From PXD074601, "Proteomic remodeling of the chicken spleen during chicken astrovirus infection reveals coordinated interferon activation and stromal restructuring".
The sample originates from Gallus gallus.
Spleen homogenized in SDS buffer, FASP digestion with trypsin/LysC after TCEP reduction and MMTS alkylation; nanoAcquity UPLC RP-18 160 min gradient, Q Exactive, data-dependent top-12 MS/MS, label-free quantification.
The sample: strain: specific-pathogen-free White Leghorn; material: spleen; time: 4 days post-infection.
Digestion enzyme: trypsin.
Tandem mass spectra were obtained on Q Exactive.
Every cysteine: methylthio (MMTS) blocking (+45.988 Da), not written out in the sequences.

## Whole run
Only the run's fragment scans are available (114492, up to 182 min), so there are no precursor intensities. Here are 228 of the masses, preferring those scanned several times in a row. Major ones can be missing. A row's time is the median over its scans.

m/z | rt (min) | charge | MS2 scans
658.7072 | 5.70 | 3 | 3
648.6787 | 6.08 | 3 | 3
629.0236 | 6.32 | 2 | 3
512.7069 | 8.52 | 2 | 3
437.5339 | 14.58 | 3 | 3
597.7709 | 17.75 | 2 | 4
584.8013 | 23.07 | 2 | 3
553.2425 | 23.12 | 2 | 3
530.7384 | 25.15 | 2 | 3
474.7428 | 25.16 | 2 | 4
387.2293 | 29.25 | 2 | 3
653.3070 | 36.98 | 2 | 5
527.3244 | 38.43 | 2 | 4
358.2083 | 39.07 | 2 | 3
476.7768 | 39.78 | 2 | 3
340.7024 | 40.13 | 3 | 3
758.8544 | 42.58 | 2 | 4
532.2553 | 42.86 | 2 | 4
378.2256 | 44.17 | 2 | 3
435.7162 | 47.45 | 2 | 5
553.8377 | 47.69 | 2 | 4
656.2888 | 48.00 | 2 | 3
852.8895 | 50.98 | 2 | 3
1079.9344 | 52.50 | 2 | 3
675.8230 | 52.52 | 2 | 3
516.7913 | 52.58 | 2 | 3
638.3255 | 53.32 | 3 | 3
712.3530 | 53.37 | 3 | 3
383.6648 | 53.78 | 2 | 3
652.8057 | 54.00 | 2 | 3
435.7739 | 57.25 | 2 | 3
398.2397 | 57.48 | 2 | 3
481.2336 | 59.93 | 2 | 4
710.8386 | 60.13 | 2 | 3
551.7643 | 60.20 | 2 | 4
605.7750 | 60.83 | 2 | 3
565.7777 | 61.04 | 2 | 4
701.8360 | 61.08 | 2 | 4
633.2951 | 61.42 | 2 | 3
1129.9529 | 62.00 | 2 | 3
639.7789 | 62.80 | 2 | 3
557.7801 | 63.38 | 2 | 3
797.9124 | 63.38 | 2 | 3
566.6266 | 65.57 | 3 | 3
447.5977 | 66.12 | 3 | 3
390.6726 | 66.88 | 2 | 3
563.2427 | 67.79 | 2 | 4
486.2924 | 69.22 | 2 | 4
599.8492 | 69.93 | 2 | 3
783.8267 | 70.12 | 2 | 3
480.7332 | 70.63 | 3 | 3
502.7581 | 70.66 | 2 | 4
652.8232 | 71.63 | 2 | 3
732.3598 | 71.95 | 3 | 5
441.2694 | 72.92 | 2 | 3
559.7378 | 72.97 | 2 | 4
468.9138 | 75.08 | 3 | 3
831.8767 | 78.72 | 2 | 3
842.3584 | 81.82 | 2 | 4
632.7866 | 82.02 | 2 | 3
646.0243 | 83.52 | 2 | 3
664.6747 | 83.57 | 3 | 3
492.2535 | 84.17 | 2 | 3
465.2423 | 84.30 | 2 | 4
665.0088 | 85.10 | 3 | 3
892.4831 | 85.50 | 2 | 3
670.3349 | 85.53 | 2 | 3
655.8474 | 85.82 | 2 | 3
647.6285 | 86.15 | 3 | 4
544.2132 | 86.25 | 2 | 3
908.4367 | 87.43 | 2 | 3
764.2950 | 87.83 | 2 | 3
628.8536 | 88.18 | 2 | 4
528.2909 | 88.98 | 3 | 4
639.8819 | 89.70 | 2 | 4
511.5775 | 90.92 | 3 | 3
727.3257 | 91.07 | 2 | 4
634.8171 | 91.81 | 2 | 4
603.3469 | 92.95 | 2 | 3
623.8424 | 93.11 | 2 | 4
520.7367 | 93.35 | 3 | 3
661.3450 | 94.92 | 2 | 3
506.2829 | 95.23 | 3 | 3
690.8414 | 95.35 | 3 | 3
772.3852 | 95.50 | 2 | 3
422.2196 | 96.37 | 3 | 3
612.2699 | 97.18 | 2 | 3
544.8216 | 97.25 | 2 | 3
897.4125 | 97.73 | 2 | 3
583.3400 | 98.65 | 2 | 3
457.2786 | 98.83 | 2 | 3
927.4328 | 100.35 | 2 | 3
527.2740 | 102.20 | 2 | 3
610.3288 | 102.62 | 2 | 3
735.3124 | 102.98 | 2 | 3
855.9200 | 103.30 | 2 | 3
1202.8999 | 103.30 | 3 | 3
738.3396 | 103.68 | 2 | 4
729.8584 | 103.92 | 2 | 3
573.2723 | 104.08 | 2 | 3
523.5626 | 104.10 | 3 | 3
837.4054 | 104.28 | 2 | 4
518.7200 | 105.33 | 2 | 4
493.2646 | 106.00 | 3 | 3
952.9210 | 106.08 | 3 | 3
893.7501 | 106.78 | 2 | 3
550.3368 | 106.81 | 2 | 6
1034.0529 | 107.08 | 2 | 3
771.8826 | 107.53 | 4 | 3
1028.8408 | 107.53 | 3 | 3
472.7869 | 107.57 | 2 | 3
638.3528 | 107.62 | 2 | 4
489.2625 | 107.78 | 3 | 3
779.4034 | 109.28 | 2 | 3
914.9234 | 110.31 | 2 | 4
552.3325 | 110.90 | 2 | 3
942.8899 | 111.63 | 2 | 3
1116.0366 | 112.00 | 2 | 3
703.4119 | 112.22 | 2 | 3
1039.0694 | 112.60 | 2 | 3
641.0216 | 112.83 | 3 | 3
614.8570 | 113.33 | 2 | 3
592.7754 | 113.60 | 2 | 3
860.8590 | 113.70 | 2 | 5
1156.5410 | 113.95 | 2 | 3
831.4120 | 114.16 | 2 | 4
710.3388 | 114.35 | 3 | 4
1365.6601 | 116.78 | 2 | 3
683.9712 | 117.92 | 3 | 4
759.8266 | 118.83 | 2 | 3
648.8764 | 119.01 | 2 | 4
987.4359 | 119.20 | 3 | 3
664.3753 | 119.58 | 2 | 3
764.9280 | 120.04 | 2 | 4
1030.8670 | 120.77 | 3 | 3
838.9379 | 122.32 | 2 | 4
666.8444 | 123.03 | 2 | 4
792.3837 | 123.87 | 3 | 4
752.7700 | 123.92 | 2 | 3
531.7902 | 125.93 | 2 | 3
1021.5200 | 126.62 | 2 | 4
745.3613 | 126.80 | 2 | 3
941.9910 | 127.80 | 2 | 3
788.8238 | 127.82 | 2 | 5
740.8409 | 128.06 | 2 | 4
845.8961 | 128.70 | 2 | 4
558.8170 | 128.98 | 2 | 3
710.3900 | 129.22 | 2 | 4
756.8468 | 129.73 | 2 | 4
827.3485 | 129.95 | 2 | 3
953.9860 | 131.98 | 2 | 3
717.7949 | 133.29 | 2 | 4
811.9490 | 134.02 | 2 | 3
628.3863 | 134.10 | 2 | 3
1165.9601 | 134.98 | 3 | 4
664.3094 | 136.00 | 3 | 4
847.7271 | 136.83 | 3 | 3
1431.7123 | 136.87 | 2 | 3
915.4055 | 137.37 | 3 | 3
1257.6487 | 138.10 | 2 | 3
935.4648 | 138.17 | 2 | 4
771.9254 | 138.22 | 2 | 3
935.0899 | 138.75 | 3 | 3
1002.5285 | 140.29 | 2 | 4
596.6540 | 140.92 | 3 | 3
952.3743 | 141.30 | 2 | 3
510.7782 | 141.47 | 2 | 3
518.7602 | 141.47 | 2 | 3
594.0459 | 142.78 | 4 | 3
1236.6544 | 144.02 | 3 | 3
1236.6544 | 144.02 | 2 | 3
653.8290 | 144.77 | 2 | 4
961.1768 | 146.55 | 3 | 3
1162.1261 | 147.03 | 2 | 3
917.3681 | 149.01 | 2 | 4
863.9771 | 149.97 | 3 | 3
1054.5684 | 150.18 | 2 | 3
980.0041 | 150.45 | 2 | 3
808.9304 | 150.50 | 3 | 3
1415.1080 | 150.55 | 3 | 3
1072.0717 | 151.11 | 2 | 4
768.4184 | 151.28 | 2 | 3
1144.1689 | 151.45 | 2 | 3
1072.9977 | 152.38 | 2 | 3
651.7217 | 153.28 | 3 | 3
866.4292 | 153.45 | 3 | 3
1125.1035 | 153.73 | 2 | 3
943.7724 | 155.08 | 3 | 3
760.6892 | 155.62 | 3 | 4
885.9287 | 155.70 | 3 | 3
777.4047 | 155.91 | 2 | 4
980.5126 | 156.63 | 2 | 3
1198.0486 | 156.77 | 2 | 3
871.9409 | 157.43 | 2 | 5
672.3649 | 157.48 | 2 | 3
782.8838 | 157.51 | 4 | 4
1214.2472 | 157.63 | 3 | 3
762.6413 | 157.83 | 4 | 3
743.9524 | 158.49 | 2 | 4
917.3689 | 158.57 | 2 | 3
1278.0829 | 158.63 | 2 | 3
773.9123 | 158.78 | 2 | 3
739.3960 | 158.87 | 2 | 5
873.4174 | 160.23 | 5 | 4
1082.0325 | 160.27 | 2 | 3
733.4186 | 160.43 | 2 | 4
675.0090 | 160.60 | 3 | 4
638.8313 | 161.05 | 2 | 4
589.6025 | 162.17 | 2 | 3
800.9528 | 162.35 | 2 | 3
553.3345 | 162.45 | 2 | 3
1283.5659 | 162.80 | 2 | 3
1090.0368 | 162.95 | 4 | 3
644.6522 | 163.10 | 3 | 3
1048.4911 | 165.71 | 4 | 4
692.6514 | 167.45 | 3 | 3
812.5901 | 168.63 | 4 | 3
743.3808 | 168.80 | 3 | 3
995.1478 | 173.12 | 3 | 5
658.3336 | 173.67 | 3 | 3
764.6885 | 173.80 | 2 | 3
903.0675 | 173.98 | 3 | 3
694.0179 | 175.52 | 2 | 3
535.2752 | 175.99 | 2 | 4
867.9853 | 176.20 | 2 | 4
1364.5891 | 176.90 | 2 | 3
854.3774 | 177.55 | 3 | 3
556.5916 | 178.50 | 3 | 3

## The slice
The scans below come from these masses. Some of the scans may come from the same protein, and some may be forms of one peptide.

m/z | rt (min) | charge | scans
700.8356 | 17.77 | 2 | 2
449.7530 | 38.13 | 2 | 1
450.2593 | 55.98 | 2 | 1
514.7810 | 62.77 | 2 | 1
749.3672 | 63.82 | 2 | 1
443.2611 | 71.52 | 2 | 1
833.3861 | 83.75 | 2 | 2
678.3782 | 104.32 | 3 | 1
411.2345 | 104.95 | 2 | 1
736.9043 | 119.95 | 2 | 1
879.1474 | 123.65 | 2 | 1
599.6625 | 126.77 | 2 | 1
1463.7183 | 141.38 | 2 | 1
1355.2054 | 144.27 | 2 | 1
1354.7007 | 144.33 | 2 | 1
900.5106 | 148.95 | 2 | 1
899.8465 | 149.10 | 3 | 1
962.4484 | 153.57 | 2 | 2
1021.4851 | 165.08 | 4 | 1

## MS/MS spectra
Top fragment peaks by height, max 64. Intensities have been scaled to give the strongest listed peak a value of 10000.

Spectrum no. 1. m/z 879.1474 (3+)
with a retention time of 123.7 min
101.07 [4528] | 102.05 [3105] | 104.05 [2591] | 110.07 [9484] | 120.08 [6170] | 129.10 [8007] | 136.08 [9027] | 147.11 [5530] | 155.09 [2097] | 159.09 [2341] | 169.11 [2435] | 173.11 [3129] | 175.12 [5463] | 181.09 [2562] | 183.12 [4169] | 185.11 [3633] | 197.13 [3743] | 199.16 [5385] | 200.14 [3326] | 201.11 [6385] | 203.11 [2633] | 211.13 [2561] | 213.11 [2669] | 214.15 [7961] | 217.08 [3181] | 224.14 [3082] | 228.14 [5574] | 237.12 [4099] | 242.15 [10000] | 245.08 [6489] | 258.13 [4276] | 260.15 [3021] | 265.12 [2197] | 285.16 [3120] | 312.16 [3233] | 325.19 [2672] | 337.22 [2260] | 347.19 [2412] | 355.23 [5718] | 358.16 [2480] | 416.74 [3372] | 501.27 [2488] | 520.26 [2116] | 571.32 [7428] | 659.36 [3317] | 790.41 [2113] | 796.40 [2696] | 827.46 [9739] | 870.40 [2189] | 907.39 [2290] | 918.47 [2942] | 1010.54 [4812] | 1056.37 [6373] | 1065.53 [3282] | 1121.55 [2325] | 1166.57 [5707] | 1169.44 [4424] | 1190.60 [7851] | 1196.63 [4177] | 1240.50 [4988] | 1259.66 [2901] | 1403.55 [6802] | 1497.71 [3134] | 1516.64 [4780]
Annotation:
ion	m/z
immonium Q	101.07
immonium H	110.07
y1	175.12
y5	659.36
y14-H2O++	790.41
y6	796.40
b7	827.46
y8	1010.54
y10	1196.63
Match: RDTDLILPINSSLSVTLHQDQLR as its M+1 isotope
ID confidence: 75%

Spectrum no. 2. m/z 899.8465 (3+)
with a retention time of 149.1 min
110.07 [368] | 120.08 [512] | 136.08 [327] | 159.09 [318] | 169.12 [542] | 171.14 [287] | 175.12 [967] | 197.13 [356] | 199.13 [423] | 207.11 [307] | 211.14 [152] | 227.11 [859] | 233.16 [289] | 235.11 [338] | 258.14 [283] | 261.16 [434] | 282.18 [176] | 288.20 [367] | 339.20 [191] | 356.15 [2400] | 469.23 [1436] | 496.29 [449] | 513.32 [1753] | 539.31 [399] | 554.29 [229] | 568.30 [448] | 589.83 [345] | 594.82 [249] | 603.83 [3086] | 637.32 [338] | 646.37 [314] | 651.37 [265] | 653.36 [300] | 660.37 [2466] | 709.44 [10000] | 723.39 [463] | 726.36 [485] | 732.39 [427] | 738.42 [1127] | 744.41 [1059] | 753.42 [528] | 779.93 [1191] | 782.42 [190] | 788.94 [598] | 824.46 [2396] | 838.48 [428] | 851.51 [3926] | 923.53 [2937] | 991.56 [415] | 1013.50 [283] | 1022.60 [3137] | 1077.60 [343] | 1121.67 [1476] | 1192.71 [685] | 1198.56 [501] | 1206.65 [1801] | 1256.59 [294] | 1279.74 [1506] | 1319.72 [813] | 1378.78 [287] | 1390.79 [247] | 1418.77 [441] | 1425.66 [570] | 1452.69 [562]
Annotation:
ion	m/z
y1	175.12
internal PV	197.13
internal LP	211.14
internal VGT	258.14
y2	288.20
internal PGAI	339.20
internal PEE	356.15
internal LPEE	469.23
y5-NH3	496.29
y5	513.32
b11++	539.31
internal PEELV	568.30
b12-H2O++	594.82
b12++	603.83
b13-H2O++	651.37
b13++	660.37
y7	709.44
b8	738.42
b15-H2O++	744.41
b15++	753.42
b16-H2O++	779.93
b16++	788.94
y8	824.46
b17++	838.48
b9	851.51
y9	923.53
y10	1022.60
b11	1077.60
y11	1121.67
y12	1192.71
b12	1206.65
y13	1279.74
b13	1319.72
Match: GRPVGTAVLPEELVSAVVVDPVPGAIR
ID confidence: 99%

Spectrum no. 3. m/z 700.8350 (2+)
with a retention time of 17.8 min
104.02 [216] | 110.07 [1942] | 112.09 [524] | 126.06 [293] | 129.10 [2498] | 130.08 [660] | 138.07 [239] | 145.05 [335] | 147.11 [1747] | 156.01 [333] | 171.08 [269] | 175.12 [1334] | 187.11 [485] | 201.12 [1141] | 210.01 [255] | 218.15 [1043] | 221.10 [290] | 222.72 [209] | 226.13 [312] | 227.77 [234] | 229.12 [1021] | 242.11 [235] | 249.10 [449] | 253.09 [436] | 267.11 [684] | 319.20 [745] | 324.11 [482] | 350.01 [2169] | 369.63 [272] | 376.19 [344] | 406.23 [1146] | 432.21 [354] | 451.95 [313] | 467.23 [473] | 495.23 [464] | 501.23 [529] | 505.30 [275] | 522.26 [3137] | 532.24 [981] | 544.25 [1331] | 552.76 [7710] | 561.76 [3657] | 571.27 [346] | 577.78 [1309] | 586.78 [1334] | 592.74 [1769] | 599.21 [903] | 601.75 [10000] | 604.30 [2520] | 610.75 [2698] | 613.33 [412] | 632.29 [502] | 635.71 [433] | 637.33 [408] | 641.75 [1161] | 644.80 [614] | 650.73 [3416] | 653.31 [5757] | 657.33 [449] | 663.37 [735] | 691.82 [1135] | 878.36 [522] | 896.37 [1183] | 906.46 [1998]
Annotation:
ion	m/z
immonium H	110.07
y1-H2O	129.10
y1	147.11
a2	201.12
y2	218.15
b2	229.12
y3	319.20
y4	406.23
b4	495.23
y5	505.30
y10++	522.26
y11-H2O++	577.78
y11++	586.78
y7	663.37
b8-H2O	878.36
b8	896.37
y9	906.46
Match: VEEHDQGTVSTAK
ID confidence: 99%

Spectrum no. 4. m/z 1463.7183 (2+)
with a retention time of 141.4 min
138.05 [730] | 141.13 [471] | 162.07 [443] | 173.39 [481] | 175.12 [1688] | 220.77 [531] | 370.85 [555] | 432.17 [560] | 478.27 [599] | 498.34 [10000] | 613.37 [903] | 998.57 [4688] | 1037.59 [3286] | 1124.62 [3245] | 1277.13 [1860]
Annotation:
ion	m/z
y1	175.12
y4	498.34
y5	613.37
y9	1037.59
y10	1124.62
y24++	1277.13
Match: GSLNPEGMGASDQNVETLSPVDIDPLIR as its M+2 isotope
ID confidence: 50%
Other possibilities: GSLN(deam)PEGMGASDQNVETLSPVDIDPLIR as its M+1 isotope, probability 10%
Deamidation and a 13C precursor both add about 1 Da.

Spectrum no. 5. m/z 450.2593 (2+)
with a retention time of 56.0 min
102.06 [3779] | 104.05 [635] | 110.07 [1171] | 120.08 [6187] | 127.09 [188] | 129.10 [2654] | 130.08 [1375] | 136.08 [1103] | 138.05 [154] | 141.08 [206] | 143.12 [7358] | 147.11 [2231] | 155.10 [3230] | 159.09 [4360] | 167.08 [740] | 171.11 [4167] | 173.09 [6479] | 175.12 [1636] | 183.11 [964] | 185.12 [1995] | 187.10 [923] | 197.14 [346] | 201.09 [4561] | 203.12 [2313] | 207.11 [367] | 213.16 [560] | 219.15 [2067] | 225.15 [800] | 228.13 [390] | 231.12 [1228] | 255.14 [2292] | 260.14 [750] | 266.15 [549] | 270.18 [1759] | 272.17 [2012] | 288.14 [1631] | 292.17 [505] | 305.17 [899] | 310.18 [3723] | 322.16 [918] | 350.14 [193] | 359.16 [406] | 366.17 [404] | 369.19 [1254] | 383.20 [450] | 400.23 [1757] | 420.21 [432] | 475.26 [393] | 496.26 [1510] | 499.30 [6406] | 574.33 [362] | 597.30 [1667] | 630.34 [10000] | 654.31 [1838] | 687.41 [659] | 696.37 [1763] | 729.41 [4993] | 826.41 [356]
Annotation:
ion	m/z
immonium M	104.05
a2	143.12
b2	171.11
y2-NH3	255.14
y2	272.17
y3-NH3	383.20
y3	400.23
y4	499.30
y5	630.34
y6	729.41
Match: GLVMVQPR
ID confidence: 99%

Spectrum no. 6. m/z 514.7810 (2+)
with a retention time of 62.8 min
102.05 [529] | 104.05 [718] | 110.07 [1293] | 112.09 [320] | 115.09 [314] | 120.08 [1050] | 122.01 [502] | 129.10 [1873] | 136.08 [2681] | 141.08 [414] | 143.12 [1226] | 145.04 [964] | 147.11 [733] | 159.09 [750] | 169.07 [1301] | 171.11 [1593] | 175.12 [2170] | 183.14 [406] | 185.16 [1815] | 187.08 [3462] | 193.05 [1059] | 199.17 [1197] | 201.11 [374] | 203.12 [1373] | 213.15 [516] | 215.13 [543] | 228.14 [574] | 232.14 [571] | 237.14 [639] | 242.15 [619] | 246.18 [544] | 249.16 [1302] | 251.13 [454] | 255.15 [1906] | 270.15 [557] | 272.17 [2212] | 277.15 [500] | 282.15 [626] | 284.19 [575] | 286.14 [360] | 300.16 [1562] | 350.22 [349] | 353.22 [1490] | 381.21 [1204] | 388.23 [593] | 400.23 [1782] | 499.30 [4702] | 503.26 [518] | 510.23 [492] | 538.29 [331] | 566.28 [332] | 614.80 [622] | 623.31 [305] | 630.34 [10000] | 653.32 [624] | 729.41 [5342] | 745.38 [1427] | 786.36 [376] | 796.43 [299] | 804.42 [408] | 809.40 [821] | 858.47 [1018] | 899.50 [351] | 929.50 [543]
Compared with scan 5, this peptide measures about 129.04 Da heavier. Recurring here: scan 5's y2, y3, y4, y5 and y6. Moved by the same mass: that scan's b2 to 300.16 (b3 here).
Annotation:
ion	m/z
a1	102.05
immonium M	104.05
immonium R-NH3	112.09
internal GL	171.11
y1	175.12
internal VQ	228.14
y2-NH3	255.15
y2	272.17
b3-H2O	282.15
b3	300.16
b4-H2O	381.21
y3	400.23
y4	499.30
y5	630.34
y6	729.41
Match: EGLVMVQPR
ID confidence: 99%

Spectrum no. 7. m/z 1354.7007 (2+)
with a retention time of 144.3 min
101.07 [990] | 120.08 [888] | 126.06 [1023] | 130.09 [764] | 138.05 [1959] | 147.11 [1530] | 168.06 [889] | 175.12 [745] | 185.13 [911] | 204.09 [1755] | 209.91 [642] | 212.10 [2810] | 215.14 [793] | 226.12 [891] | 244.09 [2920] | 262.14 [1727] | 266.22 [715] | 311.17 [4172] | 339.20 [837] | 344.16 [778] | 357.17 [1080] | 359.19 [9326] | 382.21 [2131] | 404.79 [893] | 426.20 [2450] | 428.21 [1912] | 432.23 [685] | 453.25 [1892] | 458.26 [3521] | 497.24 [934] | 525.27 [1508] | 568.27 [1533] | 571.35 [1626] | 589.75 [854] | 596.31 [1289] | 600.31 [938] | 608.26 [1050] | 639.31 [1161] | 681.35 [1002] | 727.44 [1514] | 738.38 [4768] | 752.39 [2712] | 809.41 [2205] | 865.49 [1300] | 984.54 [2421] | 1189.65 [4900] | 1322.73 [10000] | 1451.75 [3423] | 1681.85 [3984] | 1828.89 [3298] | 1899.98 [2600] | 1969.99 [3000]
Annotation:
ion	m/z
immonium Q	101.07
immonium F	120.08
y1-NH3	130.09
y1	147.11
b2	185.13
internal PN	212.10
internal QD	244.09
y2	262.14
internal PNV	311.17
internal PIQ	339.20
internal LQD	357.17
y3	359.19
internal PNVA	382.21
internal DPNV	426.20
b4	428.21
internal PNVAA	453.25
y4	458.26
b5	525.27
y5	571.35
internal PIQGEA	596.31
internal PNVAAF	600.31
b6	639.31
y7	727.44
b7	738.38
b8	809.41
y10	984.54
y13	1322.73
y18	1899.98
Match: ALQDPNVAAFMVEPIQGEAGVIVPDK
ID confidence: 99%

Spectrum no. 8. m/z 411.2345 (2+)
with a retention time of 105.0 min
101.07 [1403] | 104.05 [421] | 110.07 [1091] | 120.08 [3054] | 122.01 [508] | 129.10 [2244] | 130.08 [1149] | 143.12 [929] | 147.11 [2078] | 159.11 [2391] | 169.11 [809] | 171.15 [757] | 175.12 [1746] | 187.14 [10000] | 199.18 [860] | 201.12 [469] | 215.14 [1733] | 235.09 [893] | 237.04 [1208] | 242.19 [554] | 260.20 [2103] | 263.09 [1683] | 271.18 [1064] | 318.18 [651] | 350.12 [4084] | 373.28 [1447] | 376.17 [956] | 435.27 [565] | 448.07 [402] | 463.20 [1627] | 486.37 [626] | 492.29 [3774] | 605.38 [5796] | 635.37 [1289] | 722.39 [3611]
Annotation:
ion	m/z
y1-H2O	129.10
y1-NH3	130.08
y1	147.11
a2	159.11
y2-H2O	242.19
y2	260.20
y5++	318.18
internal SCL	350.12
y3	373.28
internal CLL	376.17
internal SCLL	463.20
y5	635.37
y6	722.39
Match: VSCLLLK
ID confidence: 95%

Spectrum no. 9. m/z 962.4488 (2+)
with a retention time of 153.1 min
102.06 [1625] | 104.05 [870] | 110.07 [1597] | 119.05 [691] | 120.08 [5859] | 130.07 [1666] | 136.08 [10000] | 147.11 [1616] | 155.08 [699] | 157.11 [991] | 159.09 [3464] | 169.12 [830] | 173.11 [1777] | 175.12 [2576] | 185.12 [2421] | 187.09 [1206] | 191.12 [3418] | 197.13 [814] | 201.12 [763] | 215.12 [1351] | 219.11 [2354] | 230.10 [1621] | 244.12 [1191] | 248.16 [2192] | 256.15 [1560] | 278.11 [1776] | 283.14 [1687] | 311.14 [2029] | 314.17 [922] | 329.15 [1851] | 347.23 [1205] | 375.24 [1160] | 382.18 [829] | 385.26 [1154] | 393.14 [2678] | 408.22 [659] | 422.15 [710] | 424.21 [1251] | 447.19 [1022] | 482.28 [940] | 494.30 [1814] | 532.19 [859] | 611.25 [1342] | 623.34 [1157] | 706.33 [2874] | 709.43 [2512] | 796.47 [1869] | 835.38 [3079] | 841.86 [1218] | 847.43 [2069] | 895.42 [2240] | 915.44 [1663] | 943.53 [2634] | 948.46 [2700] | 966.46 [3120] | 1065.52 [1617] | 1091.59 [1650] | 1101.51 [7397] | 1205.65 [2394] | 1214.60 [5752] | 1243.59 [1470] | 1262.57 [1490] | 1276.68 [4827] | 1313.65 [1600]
Annotation:
ion	m/z
immonium E	102.06
immonium F	120.08
immonium Y	136.08
y1	147.11
a2	191.12
b2	219.11
y2	248.16
y3	347.23
b3	382.18
internal YND	393.14
internal EYE	422.15
y4	494.30
b5	611.25
y5	623.34
y12-NH3++	706.33
y7	915.44
y9	1101.51
y10	1214.60
y11	1313.65
Match: AFYNDVLGEYEEFVTK
ID confidence: 90%

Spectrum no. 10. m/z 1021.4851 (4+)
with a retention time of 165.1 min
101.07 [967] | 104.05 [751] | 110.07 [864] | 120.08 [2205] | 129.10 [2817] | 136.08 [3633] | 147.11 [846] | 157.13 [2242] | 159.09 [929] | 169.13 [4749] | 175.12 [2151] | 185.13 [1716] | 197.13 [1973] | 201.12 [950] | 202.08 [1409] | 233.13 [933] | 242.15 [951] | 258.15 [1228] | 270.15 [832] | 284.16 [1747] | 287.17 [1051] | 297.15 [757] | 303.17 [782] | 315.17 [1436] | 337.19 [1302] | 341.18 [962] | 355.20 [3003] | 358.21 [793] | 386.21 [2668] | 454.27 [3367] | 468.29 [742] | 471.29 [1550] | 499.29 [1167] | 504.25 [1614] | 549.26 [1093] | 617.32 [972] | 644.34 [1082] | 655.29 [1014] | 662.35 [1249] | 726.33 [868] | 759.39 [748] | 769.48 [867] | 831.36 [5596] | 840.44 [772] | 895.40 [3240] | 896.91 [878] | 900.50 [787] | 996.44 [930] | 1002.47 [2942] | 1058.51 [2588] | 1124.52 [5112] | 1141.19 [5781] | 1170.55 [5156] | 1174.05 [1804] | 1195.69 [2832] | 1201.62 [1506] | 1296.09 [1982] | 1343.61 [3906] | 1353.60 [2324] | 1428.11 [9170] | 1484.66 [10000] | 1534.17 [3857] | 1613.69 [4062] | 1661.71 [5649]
Annotation:
ion	m/z
immonium M	104.05
immonium H	110.07
immonium Y	136.08
a2	157.13
y1	175.12
b2	185.13
internal PV	197.13
internal LS	201.12
internal SGG	202.08
internal LSG	258.15
internal PVS	284.16
internal LSGG	315.17
internal PVSA	355.20
b5	386.21
internal PVSAV	454.27
a6	471.29
b6	499.29
b7-H2O	644.34
b7	662.35
b8	759.39
y16++	831.36
y17++	895.40
y9	996.44
y19++	1002.47
y21++	1124.52
y32+++	1141.19
y22++	1174.05
y24++	1296.09
y25++	1353.60
y26++	1428.11
y27++	1484.66
y28++	1534.17
y16	1661.71
Match: ALSGGLYPVSAVLCDDEVMLTIKPGEHGSTYGGNPLACR
ID confidence: 90%

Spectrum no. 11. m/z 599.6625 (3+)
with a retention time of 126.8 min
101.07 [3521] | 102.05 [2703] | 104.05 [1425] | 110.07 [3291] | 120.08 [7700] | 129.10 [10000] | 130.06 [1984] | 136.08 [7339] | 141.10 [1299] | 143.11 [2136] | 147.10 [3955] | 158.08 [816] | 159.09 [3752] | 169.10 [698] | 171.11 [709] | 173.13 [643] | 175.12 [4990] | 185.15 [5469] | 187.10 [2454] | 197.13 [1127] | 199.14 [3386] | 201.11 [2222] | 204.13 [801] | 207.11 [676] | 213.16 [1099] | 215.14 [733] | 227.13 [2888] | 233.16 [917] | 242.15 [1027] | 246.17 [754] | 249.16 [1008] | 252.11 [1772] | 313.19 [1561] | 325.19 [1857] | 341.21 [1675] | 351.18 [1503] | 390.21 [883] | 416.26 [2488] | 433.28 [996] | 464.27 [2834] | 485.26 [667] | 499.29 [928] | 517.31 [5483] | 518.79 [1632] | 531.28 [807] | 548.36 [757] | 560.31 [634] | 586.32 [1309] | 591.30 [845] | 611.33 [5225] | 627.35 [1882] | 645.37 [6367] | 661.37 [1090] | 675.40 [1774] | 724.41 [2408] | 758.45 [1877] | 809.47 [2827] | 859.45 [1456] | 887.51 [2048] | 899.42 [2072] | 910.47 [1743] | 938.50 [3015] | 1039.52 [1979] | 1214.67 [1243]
Annotation:
ion	m/z
immonium Q	101.07
immonium E	102.05
immonium H	110.07
immonium F	120.08
y1	175.12
internal GLA	242.15
b2	252.11
b3	351.18
y4	416.26
b4	464.27
y5-H2O	499.29
y5	517.31
b5	611.33
y6-H2O	627.35
y6	645.37
b6	724.41
y7	758.45
y8	887.51
b8	910.47
b9	1039.52
Match: HNVLFIADEIQTGLAR
ID confidence: 99%

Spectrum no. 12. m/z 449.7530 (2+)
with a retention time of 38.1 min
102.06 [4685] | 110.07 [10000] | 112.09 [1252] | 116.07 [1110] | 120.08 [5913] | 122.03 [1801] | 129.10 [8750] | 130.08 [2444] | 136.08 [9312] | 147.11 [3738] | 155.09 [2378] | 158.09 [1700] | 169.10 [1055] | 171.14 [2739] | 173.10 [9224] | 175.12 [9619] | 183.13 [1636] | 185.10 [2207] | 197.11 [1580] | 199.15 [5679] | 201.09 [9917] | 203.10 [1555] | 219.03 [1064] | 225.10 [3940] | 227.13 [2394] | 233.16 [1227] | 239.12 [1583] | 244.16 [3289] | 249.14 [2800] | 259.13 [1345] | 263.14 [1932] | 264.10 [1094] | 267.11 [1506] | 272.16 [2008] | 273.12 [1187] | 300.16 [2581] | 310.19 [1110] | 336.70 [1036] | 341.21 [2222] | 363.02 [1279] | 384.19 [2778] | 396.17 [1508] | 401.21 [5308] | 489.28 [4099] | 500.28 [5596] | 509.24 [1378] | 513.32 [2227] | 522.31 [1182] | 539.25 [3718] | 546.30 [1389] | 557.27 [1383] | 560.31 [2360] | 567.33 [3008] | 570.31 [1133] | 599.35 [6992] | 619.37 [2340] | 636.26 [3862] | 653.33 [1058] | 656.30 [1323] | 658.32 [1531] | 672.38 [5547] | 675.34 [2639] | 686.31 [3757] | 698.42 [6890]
Annotation:
ion	m/z
immonium E	102.06
immonium R-NH3	112.09
y1	175.12
b3	300.16
y3-NH3	384.19
y3	401.21
y4	500.28
y5	599.35
y6	698.42
Match: AEVVVPER
ID confidence: 99%

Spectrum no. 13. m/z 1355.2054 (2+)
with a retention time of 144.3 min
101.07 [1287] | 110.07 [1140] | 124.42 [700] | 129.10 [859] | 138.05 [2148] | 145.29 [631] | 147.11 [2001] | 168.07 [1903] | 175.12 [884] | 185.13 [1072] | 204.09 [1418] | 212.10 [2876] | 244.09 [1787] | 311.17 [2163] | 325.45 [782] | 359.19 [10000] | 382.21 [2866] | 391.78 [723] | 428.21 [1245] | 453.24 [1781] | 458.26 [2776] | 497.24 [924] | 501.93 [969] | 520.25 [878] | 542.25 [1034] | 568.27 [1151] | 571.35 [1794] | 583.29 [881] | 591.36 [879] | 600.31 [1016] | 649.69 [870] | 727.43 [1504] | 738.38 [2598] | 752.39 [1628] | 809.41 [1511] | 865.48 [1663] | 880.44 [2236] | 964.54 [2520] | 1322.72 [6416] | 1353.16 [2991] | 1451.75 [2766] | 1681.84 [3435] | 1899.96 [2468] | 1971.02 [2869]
Annotation:
ion	m/z
immonium Q	101.07
y1-H2O	129.10
y1	147.11
b2	185.13
internal PN	212.10
internal QD	244.09
internal PNV	311.17
y3	359.19
internal PNVA	382.21
b4	428.21
internal PNVAA	453.24
y4	458.26
y5	571.35
internal PNVAAF	600.31
y7	727.43
b7	738.38
b8	809.41
b9	880.44
y13	1322.72
y14	1451.75
y18	1899.96
y19	1971.02
Match: ALQDPNVAAFMVEPIQGEAGVIVPDK as its M+1 isotope
ID confidence: 90%

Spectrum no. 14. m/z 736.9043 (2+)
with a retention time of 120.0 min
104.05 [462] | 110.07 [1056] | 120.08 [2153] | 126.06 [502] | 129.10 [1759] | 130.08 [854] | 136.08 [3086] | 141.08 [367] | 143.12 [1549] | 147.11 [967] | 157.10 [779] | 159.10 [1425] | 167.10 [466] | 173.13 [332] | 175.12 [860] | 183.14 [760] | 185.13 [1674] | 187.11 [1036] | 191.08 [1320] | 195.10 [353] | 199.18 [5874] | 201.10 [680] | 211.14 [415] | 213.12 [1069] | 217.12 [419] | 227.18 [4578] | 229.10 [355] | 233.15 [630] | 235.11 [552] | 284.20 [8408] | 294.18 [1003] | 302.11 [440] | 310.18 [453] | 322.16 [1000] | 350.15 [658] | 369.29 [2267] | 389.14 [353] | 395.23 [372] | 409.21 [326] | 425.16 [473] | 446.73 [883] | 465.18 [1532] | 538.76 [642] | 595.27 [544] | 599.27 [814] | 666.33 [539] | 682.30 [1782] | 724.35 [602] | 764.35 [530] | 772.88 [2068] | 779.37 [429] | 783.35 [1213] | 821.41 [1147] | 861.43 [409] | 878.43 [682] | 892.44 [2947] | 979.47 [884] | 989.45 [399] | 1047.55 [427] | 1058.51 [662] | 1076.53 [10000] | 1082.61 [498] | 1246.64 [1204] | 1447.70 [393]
Annotation:
ion	m/z
immonium F	120.08
y1	147.11
a2	199.18
b2	227.18
b3	284.20
y2	294.18
internal IPSP	395.23
y3	409.21
y8++	446.73
y10++	538.76
y5	595.27
internal PISEGD	599.27
y6	682.30
y8	892.44
y9	979.47
y10-H2O	1058.51
y10	1076.53
y12	1246.64
Match: LIGIPSPISEGDFK
ID confidence: 99%

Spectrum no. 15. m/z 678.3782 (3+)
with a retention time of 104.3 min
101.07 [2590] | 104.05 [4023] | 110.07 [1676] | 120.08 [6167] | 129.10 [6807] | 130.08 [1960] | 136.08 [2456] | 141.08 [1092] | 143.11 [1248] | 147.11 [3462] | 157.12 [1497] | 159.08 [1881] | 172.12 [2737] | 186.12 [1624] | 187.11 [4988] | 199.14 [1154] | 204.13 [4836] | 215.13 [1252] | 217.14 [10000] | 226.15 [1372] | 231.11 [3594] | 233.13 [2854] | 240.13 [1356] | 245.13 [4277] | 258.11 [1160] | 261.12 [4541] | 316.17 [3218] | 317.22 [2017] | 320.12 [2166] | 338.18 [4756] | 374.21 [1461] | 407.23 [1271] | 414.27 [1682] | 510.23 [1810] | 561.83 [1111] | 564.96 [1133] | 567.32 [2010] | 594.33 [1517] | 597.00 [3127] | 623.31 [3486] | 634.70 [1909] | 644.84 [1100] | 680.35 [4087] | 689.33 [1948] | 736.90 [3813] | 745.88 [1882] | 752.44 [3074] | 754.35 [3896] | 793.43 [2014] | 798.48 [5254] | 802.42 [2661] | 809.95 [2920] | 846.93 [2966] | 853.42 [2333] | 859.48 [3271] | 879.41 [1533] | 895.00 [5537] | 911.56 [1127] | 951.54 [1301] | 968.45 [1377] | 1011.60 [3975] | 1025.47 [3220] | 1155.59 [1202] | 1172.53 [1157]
Annotation:
ion	m/z
immonium M	104.05
immonium H	110.07
y1-H2O	129.10
y1	147.11
y2-NH3	187.11
y2	204.13
a2	217.14
b2	245.13
y3	317.22
y16+++	597.00
y17+++	634.70
b12++	689.33
b13++	745.88
y13++	752.44
b14++	802.42
y14++	809.95
y15++	859.48
y16++	895.00
y17++	951.54
Match: MLAVDHENVRPDIILLGK
ID confidence: 99%

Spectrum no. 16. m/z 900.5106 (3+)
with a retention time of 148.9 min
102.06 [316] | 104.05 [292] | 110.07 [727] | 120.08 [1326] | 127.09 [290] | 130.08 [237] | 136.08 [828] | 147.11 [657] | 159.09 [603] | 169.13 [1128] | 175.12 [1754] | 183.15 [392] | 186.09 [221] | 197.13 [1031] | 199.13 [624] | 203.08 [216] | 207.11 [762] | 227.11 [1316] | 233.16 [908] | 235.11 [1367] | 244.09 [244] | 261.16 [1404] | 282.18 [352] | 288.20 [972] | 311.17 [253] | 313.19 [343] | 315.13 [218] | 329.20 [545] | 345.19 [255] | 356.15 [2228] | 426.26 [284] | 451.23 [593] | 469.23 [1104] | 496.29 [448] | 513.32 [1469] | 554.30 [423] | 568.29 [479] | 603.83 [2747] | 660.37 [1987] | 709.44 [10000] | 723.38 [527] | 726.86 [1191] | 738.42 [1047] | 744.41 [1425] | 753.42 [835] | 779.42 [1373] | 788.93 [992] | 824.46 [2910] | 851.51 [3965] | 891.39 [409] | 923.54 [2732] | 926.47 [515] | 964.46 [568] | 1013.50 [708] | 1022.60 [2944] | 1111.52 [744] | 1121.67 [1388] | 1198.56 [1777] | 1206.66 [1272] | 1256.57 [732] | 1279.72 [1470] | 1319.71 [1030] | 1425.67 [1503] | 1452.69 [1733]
Annotation:
ion	m/z
immonium E	102.06
y1	175.12
y2	288.20
b7-H2O++	311.17
b9++	426.26
internal LPEE	469.23
y5-NH3	496.29
y5	513.32
internal PEELV	568.29
b12++	603.83
b13++	660.37
y7	709.44
b8	738.42
b15-H2O++	744.41
b15++	753.42
b16++	788.93
y8	824.46
b9	851.51
y9	923.54
y10	1022.60
y11	1121.67
b12	1206.66
y13	1279.72
b13	1319.71
Match: GRPVGTAVLPEELVSAVVVDPVPGAIR as its M+2 isotope
ID confidence: 90%

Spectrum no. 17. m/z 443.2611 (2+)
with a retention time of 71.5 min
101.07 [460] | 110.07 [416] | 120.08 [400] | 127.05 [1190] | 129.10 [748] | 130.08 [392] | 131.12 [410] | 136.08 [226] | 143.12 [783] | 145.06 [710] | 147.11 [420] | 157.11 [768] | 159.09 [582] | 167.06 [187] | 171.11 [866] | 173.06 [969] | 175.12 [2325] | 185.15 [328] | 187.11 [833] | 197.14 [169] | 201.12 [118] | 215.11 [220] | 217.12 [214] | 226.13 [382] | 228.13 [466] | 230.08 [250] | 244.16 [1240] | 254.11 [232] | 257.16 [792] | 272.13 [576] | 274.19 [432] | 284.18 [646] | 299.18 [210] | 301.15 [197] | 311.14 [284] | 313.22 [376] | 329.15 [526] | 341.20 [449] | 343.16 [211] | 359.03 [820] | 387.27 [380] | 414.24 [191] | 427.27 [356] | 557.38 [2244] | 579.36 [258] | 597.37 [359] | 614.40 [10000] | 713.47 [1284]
Annotation:
ion	m/z
internal GL-CO	143.12
y1-H2O	157.11
internal GL	171.11
y1	175.12
internal GLG	228.13
b3-H2O	254.11
y2-NH3	257.16
b3	272.13
y2	274.19
a4	301.15
b4	329.15
y3	387.27
y4-NH3	427.27
y5	557.38
y6-NH3	597.37
y6	614.40
y7	713.47
Match: GDVGLGLVR
ID confidence: 99%

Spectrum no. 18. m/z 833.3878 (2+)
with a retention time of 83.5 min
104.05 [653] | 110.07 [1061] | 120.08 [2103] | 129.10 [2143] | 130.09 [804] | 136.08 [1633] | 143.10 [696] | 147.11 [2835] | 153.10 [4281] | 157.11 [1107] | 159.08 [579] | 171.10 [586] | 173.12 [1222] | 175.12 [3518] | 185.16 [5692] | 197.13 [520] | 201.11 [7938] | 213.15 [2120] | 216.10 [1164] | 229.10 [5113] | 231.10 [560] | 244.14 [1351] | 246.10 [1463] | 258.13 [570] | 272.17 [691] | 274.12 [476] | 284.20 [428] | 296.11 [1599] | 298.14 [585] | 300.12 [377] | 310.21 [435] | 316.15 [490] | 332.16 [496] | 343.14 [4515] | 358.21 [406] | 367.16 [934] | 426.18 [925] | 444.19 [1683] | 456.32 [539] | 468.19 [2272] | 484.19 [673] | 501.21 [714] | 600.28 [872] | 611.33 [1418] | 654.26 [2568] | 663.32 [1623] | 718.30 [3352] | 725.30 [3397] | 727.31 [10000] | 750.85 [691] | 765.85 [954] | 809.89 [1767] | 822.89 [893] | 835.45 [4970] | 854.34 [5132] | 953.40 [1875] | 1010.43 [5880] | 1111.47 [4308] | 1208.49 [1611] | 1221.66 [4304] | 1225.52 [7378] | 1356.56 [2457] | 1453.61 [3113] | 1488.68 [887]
Annotation:
ion	m/z
immonium M	104.05
internal PM-CO	201.11
internal NT	216.10
internal PM	229.10
internal ET	231.10
y2	296.11
b3	310.21
internal PMN	343.14
internal PMNT	444.19
y4	468.19
internal PMNTG	501.21
internal PMNTGV	600.28
y6	654.26
y14-H2O++	718.30
y7	725.30
y14++	727.31
y8	854.34
y9	953.40
y10	1010.43
y11	1111.47
y12-NH3	1208.49
y12	1225.52
y13	1356.56
y14	1453.61
Match: VLPMNTGVEAGETACK
ID confidence: 99%

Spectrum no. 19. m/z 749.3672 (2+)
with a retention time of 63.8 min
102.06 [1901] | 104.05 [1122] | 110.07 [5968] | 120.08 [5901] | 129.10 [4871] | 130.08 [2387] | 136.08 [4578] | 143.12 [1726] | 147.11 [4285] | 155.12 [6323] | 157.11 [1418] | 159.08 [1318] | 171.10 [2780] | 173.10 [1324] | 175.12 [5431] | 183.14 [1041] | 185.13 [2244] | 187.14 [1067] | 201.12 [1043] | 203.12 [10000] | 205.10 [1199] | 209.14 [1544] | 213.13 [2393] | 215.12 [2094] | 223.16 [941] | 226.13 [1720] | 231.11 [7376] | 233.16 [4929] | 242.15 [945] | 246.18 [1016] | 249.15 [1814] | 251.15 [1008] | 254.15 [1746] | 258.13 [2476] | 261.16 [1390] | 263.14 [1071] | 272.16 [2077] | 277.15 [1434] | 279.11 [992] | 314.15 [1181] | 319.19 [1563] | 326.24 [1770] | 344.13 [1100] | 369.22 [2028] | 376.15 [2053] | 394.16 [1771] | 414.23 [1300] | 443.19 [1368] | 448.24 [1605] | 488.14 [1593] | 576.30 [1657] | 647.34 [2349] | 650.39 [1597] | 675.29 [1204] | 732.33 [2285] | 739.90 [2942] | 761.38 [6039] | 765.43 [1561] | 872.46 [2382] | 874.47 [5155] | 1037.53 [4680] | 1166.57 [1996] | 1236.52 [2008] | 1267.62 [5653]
Annotation:
ion	m/z
immonium E	102.06
immonium M	104.05
immonium Y	136.08
y2-NH3	201.12
a2	203.12
b3-H2O	314.15
y3	319.19
internal TEY-H2O	376.15
internal TEY	394.16
b4-H2O	443.19
y4	448.24
y5	576.30
y6	647.34
y7	761.38
y8	874.47
y9	1037.53
y10	1166.57
y11	1267.62
Match: VMTEYLNAQETAK
ID confidence: 99%

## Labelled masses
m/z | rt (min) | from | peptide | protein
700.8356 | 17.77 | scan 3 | VEEHDQGTVSTAK | SPECC1
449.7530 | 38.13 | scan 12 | AEVVVPER | MVD
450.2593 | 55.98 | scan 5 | GLVMVQPR | Staphylococcal nuclease domain-containing protein 1 (Q90XD9)
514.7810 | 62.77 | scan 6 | EGLVMVQPR | Staphylococcal nuclease domain-containing protein 1 (Q90XD9)
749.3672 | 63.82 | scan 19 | VMTEYLNAQETAK | Staphylococcal nuclease domain-containing protein 1 (Q90XD9)
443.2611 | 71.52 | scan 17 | GDVGLGLVR | Staphylococcal nuclease domain-containing protein 1 (Q90XD9)
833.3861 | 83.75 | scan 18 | VLPMNTGVEAGETACK | OAT
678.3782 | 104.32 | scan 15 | MLAVDHENVRPDIILLGK | OAT
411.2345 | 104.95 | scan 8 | VSCLLLK | Envelope polyprotein (R4R035)
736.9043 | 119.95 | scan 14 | LIGIPSPISEGDFK | Envelope polyprotein (R4R035)
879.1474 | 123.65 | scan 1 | RDTDLILPINSSLSVTLHQDQLR as its M+1 isotope (uncertain) | MVD, if the peptide is right
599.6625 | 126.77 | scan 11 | HNVLFIADEIQTGLAR | OAT
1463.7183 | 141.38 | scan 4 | GSLNPEGMGASDQNVETLSPVDIDPLIR as its M+2 isotope (uncertain) | SPECC1, if the peptide is right
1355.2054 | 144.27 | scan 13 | ALQDPNVAAFMVEPIQGEAGVIVPDK as its M+1 isotope | OAT
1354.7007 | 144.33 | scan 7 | ALQDPNVAAFMVEPIQGEAGVIVPDK | OAT
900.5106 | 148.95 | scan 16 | GRPVGTAVLPEELVSAVVVDPVPGAIR as its M+2 isotope | MVD
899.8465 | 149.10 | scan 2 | GRPVGTAVLPEELVSAVVVDPVPGAIR | MVD
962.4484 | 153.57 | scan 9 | AFYNDVLGEYEEFVTK | OAT
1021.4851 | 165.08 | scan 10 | ALSGGLYPVSAVLCDDEVMLTIKPGEHGSTYGGNPLACR | OAT

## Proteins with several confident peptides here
- Scans 2, 12 and 16: 2 peptides of Diphosphomevalonate decarboxylase (MVD, A0A8V0Y2W7). These scans cover residues 268-275 and 381-407 of its 439 residues. Scan 1 may belong here too.
- Scans 5, 6, 17 and 19: 4 peptides of Staphylococcal nuclease domain-containing protein 1 (Q90XD9). These scans cover residues 653-670 and 678-690 of its 714 residues.
- Scans 7, 9, 10, 11, 13, 15 and 18: 6 peptides of Ornithine aminotransferase (OAT, Q5ZJ29). These scans cover residues 114-129, 136-151, 218-243, 256-271 and 275-331 of its 439 residues.
- Scans 8 and 14: 2 peptides of Envelope polyprotein (R4R035). These scans cover residues 101-114 and 150-156 of its 616 residues.